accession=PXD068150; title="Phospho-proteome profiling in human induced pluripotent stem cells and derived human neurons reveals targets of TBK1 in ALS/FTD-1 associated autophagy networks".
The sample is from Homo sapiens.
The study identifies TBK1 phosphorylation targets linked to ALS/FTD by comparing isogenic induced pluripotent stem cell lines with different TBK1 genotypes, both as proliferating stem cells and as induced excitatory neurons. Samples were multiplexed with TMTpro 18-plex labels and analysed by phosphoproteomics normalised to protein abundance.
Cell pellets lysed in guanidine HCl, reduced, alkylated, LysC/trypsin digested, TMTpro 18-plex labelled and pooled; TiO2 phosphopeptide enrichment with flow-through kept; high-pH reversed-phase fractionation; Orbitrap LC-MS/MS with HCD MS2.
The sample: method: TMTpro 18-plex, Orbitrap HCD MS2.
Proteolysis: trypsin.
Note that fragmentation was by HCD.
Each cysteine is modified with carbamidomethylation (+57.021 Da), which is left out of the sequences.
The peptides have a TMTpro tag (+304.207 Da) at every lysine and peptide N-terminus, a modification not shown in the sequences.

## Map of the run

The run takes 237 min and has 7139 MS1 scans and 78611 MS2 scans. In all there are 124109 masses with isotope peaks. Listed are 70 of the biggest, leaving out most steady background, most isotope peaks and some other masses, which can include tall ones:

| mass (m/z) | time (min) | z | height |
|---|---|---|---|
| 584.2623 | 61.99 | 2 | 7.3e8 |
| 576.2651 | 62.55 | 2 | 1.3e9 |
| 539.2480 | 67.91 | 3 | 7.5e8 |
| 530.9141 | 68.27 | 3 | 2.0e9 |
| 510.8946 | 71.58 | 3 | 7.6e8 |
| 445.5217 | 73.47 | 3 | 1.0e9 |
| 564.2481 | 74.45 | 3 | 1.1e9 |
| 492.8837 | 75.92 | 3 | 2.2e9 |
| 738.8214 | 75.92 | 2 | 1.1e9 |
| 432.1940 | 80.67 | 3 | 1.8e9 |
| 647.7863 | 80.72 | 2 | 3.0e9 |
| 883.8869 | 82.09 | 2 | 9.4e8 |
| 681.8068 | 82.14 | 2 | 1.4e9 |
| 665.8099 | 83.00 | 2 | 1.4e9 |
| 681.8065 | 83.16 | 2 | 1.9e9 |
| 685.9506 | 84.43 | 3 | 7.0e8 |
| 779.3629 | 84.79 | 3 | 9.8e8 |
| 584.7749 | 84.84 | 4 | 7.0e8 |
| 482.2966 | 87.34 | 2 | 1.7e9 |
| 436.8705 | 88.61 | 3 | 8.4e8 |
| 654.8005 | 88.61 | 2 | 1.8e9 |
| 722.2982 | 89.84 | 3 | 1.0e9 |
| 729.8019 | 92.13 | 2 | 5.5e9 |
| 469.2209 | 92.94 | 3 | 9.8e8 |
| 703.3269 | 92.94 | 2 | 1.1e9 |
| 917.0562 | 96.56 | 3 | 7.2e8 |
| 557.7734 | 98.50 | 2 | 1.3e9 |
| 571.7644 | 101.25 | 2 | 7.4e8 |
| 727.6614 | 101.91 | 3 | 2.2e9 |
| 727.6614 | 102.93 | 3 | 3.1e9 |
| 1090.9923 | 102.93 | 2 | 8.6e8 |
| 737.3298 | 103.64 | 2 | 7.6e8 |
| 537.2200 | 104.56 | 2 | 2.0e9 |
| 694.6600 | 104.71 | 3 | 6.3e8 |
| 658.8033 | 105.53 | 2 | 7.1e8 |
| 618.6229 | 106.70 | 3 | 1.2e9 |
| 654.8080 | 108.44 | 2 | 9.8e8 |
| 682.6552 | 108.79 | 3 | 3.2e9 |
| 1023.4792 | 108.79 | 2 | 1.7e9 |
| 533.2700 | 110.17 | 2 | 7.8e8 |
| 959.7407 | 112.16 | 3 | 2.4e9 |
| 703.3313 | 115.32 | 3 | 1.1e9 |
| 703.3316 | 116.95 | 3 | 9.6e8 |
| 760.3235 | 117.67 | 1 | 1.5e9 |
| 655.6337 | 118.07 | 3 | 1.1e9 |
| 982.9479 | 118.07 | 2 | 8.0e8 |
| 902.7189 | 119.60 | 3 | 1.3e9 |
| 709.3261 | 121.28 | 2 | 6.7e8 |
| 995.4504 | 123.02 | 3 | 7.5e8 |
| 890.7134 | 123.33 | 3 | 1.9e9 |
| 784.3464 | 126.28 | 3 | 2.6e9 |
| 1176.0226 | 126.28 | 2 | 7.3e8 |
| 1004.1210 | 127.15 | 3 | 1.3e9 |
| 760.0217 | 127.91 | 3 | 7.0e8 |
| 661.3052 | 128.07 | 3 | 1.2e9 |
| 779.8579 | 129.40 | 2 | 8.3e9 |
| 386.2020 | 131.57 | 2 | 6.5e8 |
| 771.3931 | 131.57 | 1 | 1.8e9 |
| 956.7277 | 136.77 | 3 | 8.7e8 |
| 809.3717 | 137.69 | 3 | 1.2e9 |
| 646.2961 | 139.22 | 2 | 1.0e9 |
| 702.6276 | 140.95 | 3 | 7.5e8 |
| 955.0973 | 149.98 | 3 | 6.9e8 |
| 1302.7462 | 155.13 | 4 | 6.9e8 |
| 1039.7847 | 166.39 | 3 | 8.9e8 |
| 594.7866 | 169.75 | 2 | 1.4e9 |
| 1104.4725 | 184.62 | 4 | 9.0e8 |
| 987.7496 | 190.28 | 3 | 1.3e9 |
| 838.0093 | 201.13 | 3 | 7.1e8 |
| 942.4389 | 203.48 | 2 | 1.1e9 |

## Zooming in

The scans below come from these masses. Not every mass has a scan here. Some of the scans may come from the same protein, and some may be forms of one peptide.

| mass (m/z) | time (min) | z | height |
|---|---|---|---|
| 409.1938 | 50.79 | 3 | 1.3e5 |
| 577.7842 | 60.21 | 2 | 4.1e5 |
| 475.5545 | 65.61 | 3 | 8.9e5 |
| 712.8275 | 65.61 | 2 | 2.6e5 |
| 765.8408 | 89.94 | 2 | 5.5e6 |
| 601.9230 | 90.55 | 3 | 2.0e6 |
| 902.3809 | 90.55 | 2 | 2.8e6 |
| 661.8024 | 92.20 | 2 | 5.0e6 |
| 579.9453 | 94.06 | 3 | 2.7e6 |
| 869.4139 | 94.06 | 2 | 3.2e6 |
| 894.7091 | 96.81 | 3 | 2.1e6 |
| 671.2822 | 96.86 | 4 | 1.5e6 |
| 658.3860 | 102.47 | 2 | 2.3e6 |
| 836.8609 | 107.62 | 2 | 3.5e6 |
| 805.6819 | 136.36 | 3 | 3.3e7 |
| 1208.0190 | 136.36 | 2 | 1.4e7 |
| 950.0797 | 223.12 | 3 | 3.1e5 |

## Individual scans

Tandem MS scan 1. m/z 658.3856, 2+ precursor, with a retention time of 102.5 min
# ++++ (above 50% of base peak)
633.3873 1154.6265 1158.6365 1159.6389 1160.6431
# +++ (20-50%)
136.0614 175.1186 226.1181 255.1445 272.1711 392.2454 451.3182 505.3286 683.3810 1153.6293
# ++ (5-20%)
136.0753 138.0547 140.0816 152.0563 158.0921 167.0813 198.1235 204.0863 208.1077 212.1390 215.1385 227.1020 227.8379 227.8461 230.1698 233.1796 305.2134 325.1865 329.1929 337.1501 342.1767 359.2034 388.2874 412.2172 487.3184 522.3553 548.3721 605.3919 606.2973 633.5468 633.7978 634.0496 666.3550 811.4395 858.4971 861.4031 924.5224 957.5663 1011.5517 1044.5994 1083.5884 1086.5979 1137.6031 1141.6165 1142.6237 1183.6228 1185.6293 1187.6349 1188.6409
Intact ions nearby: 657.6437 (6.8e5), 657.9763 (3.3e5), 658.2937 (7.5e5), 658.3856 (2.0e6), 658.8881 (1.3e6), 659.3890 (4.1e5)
Peptide: SIQPQVSPR, probability 99%
Fragment annotation:
158.0921  y1-NH3+
175.1186  y1+
255.1445  y2-NH3+
272.1711  y2+
305.2134  whole tag
325.1865  internal PQV
342.1767  y3-NH3+
359.2034  y3+
392.2454  b1+
412.2172  internal PQVS
487.3184  b2-H2O+
505.3286  b2+
605.3919  a3+
633.3873  b3+
666.3550  y6-NH3+
683.3810  y6+
811.4395  y7+
858.4971  b5+
924.5224  y8+
957.5663  b6+
1044.5994  b7+

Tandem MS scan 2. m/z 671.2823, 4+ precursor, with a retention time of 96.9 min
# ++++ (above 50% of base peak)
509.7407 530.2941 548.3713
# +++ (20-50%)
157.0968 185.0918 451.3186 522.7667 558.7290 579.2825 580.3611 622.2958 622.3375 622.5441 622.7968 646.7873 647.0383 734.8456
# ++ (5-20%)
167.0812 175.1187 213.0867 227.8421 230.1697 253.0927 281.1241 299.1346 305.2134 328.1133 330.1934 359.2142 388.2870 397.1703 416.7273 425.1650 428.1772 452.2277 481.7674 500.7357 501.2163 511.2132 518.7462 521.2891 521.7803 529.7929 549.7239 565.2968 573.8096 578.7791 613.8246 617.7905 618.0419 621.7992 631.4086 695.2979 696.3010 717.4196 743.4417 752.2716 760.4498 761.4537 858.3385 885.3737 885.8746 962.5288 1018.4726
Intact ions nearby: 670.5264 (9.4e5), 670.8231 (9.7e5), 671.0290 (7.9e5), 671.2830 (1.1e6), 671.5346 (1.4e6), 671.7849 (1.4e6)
Peptide: RES[Phospho]EDDPES[Phospho]EPDDHEK, probability 99%
Fragment annotation:
305.2134  whole tag
328.1133  internal DDP
330.1934  b3-H3PO4++
359.2142  y3++
416.7273  y4++
451.3186  y1+
452.2277  b5-H3PO4++
501.2163  b5++
509.7407  b6-H3PO4++
522.7667  y6++
549.7239  b6-H2O++
558.7290  b6++
578.7791  y7-NH3++
580.3611  y2+
621.7992  y8-H3PO4++
646.7873  precursor-H3PO4++++
647.0383  precursor-H3PO4++++ iso1
717.4196  y3+
734.8456  y10-H3PO4++
1018.4726  b6-H3PO4+

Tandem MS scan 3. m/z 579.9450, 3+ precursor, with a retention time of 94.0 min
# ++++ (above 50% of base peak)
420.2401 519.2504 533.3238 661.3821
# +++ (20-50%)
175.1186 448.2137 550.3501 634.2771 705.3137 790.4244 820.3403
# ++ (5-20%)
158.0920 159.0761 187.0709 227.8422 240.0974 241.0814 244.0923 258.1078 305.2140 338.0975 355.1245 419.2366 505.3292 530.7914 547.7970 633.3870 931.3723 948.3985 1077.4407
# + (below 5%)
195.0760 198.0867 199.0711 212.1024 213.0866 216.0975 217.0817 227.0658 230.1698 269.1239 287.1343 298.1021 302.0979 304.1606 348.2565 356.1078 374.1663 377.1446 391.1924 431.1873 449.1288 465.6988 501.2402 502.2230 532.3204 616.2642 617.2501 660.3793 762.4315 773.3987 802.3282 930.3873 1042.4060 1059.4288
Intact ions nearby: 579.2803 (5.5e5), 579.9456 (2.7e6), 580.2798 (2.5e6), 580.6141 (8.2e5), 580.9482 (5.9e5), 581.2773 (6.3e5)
Peptide: DLQEQDADAGSER, probability 99%
Fragment annotation:
158.0920  y1-NH3+
159.0761  internal DA-CO
175.1186  y1+
187.0709  internal DA
199.0711  internal SE-H2O
216.0975  y4-NH3++
217.0817  internal SE
240.0974  internal QE-H2O
244.0923  internal QD
258.1078  internal QE
287.1343  y2-NH3+
302.0979  internal DAD
304.1606  y2+
305.2140  whole tag
374.1663  y3-NH3+
391.1924  y3+
420.2401  b1+
431.1873  y4-NH3+
448.2137  y4+
465.6988  y9-H2O++
501.2402  y5-H2O+
502.2230  y5-NH3+
505.3292  a2+
519.2504  y5+
533.3238  b2+
616.2642  y6-H2O+
617.2501  y6-NH3+
633.3870  a3+
634.2771  y6+
661.3821  b3+
705.3137  y7+
762.4315  a4+
773.3987  b4-NH3+
790.4244  b4+
802.3282  y8-H2O+
820.3403  y8+
930.3873  y9-H2O+
931.3723  y9-NH3+
948.3985  y9+
1059.4288  y10-H2O+
1077.4407  y10+

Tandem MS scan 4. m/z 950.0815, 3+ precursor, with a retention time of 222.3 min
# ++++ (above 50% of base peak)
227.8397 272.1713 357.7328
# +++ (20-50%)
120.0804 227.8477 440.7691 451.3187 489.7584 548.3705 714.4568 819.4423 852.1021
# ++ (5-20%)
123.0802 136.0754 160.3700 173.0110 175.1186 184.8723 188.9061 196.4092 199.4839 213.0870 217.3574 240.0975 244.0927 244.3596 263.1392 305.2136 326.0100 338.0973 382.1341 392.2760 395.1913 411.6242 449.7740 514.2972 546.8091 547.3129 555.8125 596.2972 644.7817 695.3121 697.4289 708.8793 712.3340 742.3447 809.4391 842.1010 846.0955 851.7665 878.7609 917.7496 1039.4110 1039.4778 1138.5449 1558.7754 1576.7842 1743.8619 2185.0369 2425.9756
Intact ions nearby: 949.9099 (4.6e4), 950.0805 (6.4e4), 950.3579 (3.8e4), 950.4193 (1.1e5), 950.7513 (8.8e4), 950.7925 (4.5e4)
Peptide: unassigned

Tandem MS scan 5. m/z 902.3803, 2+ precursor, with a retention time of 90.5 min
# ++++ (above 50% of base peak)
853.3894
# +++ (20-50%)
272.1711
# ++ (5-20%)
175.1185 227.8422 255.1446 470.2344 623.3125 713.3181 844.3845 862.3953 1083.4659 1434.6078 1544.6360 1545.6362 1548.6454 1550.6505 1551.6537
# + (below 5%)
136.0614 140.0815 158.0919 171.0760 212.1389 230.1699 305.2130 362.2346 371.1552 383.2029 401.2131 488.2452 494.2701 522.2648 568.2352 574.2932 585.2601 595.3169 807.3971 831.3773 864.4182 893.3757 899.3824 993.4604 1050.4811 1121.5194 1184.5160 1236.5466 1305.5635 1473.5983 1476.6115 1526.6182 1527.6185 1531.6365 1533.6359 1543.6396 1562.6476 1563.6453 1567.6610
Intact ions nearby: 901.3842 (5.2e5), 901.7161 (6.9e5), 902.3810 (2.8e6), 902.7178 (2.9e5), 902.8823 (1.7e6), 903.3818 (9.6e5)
Peptide: GCTPSGEGADS[Phospho]EPR, probability 99%
Fragment annotation:
158.0919  y1-NH3+
175.1185  y1+
255.1446  y2-NH3+
272.1711  y2+
305.2130  whole tag
362.2346  b1+
371.1552  internal PSGE
383.2029  y3-H2O+
401.2131  y3+
470.2344  y4-H3PO4+
494.2701  a2+
522.2648  b2+
585.2601  y5-H3PO4+
595.3169  a3+
623.3125  b3+
713.3181  y7-H3PO4+
807.3971  b5+
853.3894  precursor-H3PO4++
864.4182  b6+
893.3757  precursor-H2O++
899.3824  y9-H3PO4+
993.4604  b7+
1050.4811  b8+
1083.4659  y11-H3PO4+
1121.5194  b9+
1184.5160  y12-H3PO4+
1236.5466  b10+
1305.5635  b11-H3PO4+
1434.6078  b12-H3PO4+

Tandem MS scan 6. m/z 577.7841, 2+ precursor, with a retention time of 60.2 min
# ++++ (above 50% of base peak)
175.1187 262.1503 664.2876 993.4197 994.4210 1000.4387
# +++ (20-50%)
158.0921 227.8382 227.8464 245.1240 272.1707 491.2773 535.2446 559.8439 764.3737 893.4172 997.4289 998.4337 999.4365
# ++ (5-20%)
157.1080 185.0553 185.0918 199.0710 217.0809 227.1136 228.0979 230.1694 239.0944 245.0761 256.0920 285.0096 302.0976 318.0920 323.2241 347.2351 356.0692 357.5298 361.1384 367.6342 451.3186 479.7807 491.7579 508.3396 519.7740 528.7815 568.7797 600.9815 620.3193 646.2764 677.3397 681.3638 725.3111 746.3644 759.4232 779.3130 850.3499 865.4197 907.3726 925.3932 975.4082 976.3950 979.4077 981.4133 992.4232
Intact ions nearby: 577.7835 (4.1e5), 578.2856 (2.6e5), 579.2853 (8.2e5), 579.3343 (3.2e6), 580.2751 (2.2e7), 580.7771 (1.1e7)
Peptide: ADEGSESR, probability 99%
Fragment annotation:
157.1080  y1-H2O+
158.0921  y1-NH3+
175.1187  y1+
245.1240  y2-NH3+
262.1503  y2+
302.0976  internal DEG
491.2773  b2+
535.2446  y5+
568.7797  precursor-H2O++
620.3193  b3+
646.2764  y6-H2O+
664.2876  y6+
677.3397  b4+
746.3644  b5-H2O+
764.3737  b5+
779.3130  y7+
865.4197  a6+
893.4172  b6+

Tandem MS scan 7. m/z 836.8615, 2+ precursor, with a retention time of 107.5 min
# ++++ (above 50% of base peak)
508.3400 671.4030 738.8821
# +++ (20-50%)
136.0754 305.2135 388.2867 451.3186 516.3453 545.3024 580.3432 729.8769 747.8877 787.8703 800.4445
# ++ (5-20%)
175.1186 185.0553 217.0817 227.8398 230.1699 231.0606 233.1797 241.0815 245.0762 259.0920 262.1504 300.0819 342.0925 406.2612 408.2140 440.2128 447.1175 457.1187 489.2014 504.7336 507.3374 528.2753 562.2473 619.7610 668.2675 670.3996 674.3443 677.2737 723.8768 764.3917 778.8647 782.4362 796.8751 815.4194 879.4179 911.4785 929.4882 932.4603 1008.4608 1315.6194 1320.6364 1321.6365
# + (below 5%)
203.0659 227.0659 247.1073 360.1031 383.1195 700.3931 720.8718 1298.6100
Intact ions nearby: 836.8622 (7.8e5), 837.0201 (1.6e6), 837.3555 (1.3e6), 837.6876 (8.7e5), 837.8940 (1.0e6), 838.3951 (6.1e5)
Peptide: TAS[Phospho]S[Phospho]STEPSVSR, probability 20%; alternatively TAS[Phospho]SS[Phospho]TEPSVSR, probability 15%; alternatively TASS[Phospho]S[Phospho]TEPSVSR, probability 15%; alternatively TAS[Phospho]SST[Phospho]EPSVSR, probability 5%
Localization is not certain.
Fragment annotation for the leading candidate:
175.1186  y1+
262.1504  y2+
305.2135  whole tag
406.2612  b1+
528.2753  y5-NH3+
545.3024  y5+
674.3443  y6+
787.8703  precursor-H3PO4++

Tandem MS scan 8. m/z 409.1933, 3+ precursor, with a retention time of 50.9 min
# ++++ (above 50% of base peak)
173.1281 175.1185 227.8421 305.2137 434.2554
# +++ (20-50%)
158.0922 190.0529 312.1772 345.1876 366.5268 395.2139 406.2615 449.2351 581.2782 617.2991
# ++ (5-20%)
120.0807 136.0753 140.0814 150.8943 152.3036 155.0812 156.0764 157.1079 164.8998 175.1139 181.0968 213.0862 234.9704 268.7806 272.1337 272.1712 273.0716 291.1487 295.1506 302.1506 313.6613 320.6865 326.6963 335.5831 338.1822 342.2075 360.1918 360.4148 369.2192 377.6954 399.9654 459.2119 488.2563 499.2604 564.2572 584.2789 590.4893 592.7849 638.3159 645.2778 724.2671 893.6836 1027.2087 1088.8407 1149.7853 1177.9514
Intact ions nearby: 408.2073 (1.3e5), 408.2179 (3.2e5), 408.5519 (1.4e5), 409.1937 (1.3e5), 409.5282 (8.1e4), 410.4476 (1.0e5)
Peptide: EM[Oxidation]GEM[Oxidation]HR, probability 99%
Fragment annotation:
157.1079  y1-H2O+
158.0922  y1-NH3+
175.1185  y1+
295.1506  y2-NH3+
305.2137  whole tag
312.1772  y2+
395.2139  y3-CH4SO+
406.2615  a1+
434.2554  b1+
459.2119  y3+
581.2782  y5-CH4SO+
638.3159  b3+
645.2778  y5+

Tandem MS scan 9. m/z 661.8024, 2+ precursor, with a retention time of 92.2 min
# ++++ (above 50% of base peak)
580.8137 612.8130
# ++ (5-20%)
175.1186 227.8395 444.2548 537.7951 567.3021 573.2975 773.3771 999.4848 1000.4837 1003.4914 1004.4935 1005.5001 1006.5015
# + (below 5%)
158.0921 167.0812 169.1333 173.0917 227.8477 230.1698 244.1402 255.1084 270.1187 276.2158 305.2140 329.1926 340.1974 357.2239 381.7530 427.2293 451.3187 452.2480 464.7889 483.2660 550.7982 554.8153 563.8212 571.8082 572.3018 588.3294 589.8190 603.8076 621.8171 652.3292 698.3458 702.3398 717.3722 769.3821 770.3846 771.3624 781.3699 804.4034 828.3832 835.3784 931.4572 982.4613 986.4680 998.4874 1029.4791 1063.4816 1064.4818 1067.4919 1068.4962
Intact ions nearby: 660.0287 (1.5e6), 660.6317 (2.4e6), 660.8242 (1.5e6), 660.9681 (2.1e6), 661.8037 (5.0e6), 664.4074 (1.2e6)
Peptide: M[Oxidation]AEESIS[Phospho]R, probability 90%
Fragment annotation:
158.0921  y1-NH3+
175.1186  y1+
244.1402  y2-H3PO4+
305.2140  whole tag
357.2239  y3-H3PO4+
444.2548  y4-H3PO4+
452.2480  b1+
573.2975  y5-H3PO4+
588.3294  b3-CH4SO+
612.8130  precursor-H3PO4++
652.3292  b3+
702.3398  y6-H3PO4+
717.3722  b4-CH4SO+
773.3771  y7-H3PO4+
781.3699  b4+
804.4034  b5-CH4SO+

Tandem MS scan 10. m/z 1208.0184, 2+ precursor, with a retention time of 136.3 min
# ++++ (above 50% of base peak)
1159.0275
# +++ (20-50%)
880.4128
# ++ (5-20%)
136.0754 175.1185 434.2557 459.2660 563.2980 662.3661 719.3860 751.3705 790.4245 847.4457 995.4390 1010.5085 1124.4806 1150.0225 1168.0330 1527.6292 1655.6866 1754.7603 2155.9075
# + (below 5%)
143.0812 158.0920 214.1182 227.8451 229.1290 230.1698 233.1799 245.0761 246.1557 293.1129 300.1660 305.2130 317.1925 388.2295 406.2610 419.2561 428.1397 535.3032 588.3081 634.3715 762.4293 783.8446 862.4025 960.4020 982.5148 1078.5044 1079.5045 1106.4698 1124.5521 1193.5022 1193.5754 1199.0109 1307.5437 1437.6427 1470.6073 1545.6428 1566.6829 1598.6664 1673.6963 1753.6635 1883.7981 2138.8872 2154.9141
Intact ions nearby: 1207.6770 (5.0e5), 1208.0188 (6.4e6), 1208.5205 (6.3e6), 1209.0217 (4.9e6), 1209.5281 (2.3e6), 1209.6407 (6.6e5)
Peptide: EEVGAGYNS[Phospho]EDEYEAAAAR, probability 99%
Fragment annotation:
136.0754  imm Y
143.0812  internal AA
158.0920  y1-NH3+
175.1185  y1+
214.1182  internal AAA
229.1290  y2-NH3+
245.0761  internal ED
246.1557  y2+
293.1129  internal EY
300.1660  y3-NH3+
305.2130  whole tag
317.1925  y3+
388.2295  y4+
406.2610  a1+
434.2557  b1+
459.2660  y5+
535.3032  a2+
563.2980  b2+
588.3081  y6+
634.3715  a3+
662.3661  b3+
719.3860  b4+
751.3705  y7+
762.4293  a5+
790.4245  b5+
847.4457  b6+
862.4025  y8-H2O+
880.4128  y8+
982.5148  a7+
995.4390  y9+
1010.5085  b7+
1106.4698  y10-H2O+
1124.4806  y10+
1124.5521  b8+
1159.0275  precursor-H3PO4++
1193.5022  y11-H3PO4+
1193.5754  b9-H3PO4+
1199.0109  precursor-H2O++
1307.5437  y12-H3PO4+
1437.6427  b11-H3PO4+
1470.6073  y13-H3PO4+
1527.6292  y14-H3PO4+
1566.6829  b12-H3PO4+
1598.6664  y15-H3PO4+
1655.6866  y16-H3PO4+
1753.6635  y16+
1754.7603  y17-H3PO4+
1883.7981  y18-H3PO4+

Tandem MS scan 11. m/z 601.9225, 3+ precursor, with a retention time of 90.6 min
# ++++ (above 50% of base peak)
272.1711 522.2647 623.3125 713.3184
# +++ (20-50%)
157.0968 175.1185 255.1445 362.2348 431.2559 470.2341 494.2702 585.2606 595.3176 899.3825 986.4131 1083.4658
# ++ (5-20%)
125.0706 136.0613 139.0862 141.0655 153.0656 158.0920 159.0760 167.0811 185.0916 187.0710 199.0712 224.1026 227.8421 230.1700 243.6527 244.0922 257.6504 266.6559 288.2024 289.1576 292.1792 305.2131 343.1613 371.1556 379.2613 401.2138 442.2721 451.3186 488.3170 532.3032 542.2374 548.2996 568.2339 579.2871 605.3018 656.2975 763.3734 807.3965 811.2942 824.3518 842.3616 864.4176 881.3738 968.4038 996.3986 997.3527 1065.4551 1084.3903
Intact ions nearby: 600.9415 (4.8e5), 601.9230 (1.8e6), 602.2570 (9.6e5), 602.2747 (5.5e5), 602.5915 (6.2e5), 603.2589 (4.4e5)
The same neutral mass as scan 5, in a different charge state and at about the same time. Recurring here: that scan's b1+, b2+, b3+, b5+, b6+, y1+, y2+ and y3+.
Peptide: GCTPSGEGADS[Phospho]EPR, probability 99%
Fragment annotation:
157.0968  internal PS-CO
158.0920  y1-NH3+
159.0760  internal GE-CO
167.0811  internal PS-H2O
175.1185  y1+
185.0916  internal PS
187.0710  internal GE
244.0922  internal GEG
255.1445  y2-NH3+
272.1711  y2+
305.2131  whole tag
343.1613  internal TPSG
362.2348  b1+
371.1556  internal PSGE
401.2138  y3+
470.2341  y4-H3PO4+
494.2702  a2+
522.2647  b2+
542.2374  y11-H3PO4++
585.2606  y5-H3PO4+
595.3176  a3+
605.3018  b3-H2O+
623.3125  b3+
656.2975  y6-H3PO4+
713.3184  y7-H3PO4+
807.3965  b5+
811.2942  y7+
842.3616  y8-H3PO4+
864.4176  b6+
899.3825  y9-H3PO4+
986.4131  y10-H3PO4+
997.3527  y9+
1083.4658  y11-H3PO4+
1084.3903  y10+

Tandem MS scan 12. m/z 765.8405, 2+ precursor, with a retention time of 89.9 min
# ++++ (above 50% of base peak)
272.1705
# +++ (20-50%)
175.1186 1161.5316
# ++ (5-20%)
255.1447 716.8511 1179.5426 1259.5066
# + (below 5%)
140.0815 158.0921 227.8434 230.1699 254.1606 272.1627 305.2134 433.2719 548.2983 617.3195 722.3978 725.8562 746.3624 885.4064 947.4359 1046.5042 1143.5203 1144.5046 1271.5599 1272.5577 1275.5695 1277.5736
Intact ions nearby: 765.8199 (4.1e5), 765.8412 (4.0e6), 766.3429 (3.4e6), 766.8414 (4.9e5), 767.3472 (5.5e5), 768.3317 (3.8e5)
Peptide: QDS[Phospho]ESNVDPR, probability 85%; alternatively QDSES[Phospho]NVDPR, probability 10%
Localization is not certain.
Fragment annotation for the leading candidate:
158.0921  y1-NH3+
175.1186  y1+
254.1606  y2-H2O+
255.1447  y2-NH3+
272.1705  y2+
305.2134  whole tag
433.2719  b1+
548.2983  b2+
617.3195  b3-H3PO4+
716.8511  precursor-H3PO4++
746.3624  b4-H3PO4+
885.4064  y8-H3PO4+
947.4359  b6-H3PO4+
1046.5042  b7-H3PO4+
1161.5316  b8-H3PO4+
1259.5066  b8+

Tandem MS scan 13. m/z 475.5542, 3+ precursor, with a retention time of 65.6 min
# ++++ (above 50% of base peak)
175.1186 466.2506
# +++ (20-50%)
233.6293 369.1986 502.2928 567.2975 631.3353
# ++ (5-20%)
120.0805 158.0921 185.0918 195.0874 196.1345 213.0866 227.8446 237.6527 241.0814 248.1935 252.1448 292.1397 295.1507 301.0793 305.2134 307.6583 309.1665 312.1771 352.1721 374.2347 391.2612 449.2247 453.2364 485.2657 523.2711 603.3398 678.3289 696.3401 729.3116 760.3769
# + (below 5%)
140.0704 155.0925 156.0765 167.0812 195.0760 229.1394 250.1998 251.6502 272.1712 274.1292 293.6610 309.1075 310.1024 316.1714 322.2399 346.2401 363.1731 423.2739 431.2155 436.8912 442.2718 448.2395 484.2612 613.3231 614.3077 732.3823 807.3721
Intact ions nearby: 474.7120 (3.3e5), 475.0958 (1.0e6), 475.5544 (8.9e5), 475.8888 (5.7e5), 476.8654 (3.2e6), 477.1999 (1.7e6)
Peptide: S[Phospho]QEETPGHR, probability 99%
Fragment annotation:
158.0921  y1-NH3+
175.1186  y1+
195.0874  internal GH
233.6293  y4++
292.1397  internal PGH
295.1507  y2-NH3+
305.2134  whole tag
312.1771  y2+
352.1721  y3-NH3+
369.1986  y3+
448.2395  y4-H2O+
449.2247  y4-NH3+
466.2506  y4+
502.2928  b2-H3PO4+
567.2975  y5+
631.3353  b3-H3PO4+
678.3289  y6-H2O+
696.3401  y6+
729.3116  b3+
760.3769  b4-H3PO4+
807.3721  y7-H2O+

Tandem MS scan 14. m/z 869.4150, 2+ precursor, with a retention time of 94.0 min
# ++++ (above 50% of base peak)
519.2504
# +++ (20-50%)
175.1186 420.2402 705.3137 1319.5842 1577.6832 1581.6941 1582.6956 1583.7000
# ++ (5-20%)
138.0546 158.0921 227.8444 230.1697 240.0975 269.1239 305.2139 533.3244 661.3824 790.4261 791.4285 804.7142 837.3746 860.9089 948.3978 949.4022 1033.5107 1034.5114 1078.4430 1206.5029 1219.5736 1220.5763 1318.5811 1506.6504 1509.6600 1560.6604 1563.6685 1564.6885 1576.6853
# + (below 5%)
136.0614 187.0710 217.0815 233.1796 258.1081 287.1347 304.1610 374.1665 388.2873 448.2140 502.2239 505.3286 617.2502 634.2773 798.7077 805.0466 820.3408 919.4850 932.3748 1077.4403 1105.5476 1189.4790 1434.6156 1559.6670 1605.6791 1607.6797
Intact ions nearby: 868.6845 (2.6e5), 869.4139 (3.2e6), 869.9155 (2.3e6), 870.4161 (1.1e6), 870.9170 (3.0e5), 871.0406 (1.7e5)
Same neutral mass as scan 3, at another charge and at about the same time. The peaks in common include scan 3's y2+, y4+, y5+, y6+, y7+, y8+, y9+ and y10+.
Peptide: DLQEQDADAGSER, probability 99%
Fragment annotation:
158.0921  y1-NH3+
175.1186  y1+
187.0710  internal DA
217.0815  internal SE
240.0975  internal QE-H2O
258.1081  internal QE
287.1347  y2-NH3+
304.1610  y2+
305.2139  whole tag
374.1665  y3-NH3+
420.2402  b1+
448.2140  y4+
502.2239  y5-NH3+
505.3286  a2+
519.2504  y5+
533.3244  b2+
617.2502  y6-NH3+
634.2773  y6+
661.3824  b3+
705.3137  y7+
790.4261  b4+
820.3408  y8+
948.3978  y9+
949.4022  y9+ iso1
1033.5107  b6+
1034.5114  b6+ iso1
1077.4403  y10+
1219.5736  b8+
1318.5811  y12+

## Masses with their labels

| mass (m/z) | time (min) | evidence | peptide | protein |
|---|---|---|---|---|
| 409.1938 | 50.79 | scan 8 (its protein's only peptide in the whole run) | EM[Oxidation]GEM[Oxidation]HR | EPCAM (rests on one peptide) |
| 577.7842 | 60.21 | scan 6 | ADEGSESR | GCFC2 |
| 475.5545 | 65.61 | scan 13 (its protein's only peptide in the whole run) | S[Phospho]QEETPGHR | VGF (rests on one peptide) |
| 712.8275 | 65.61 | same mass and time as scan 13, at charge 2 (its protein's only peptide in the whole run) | S[Phospho]QEETPGHR | VGF (rests on one peptide) |
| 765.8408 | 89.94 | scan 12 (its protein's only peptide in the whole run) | QDS[Phospho]ESNVDPR (site uncertain) | USP9Y (rests on one peptide) |
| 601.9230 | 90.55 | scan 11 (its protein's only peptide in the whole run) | GCTPSGEGADS[Phospho]EPR | GPKOW (rests on one peptide) |
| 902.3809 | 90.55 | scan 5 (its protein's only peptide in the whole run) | GCTPSGEGADS[Phospho]EPR | GPKOW (rests on one peptide) |
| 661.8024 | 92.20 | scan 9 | M[Oxidation]AEESIS[Phospho]R | GCFC2 |
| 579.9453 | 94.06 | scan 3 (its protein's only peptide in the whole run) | DLQEQDADAGSER | DHX57 (rests on one peptide) |
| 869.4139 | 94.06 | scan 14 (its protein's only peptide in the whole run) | DLQEQDADAGSER | DHX57 (rests on one peptide) |
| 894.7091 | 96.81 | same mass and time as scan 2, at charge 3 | RES[Phospho]EDDPES[Phospho]EPDDHEK | GCFC2 |
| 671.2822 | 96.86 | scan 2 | RES[Phospho]EDDPES[Phospho]EPDDHEK | GCFC2 |
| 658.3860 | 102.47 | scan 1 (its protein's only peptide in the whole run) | SIQPQVSPR | GRB10 (rests on one peptide) |
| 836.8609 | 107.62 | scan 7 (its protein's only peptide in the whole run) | TAS[Phospho]S[Phospho]STEPSVSR (only a guess) | OSBPL6, if the peptide is right (rests on one peptide) |
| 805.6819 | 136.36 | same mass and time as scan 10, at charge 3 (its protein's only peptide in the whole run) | EEVGAGYNS[Phospho]EDEYEAAAAR | OTUD5 (rests on one peptide) |
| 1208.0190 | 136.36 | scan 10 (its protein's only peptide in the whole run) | EEVGAGYNS[Phospho]EDEYEAAAAR | OTUD5 (rests on one peptide) |
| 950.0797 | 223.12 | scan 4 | unknown | - |

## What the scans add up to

- Scans 2, 6 and 9: 3 peptides of Intron Large complex component GCFC2 (GCFC2, P16383). These scans cover residues 84-91, 172-187 and 202-209 of its 781 residues.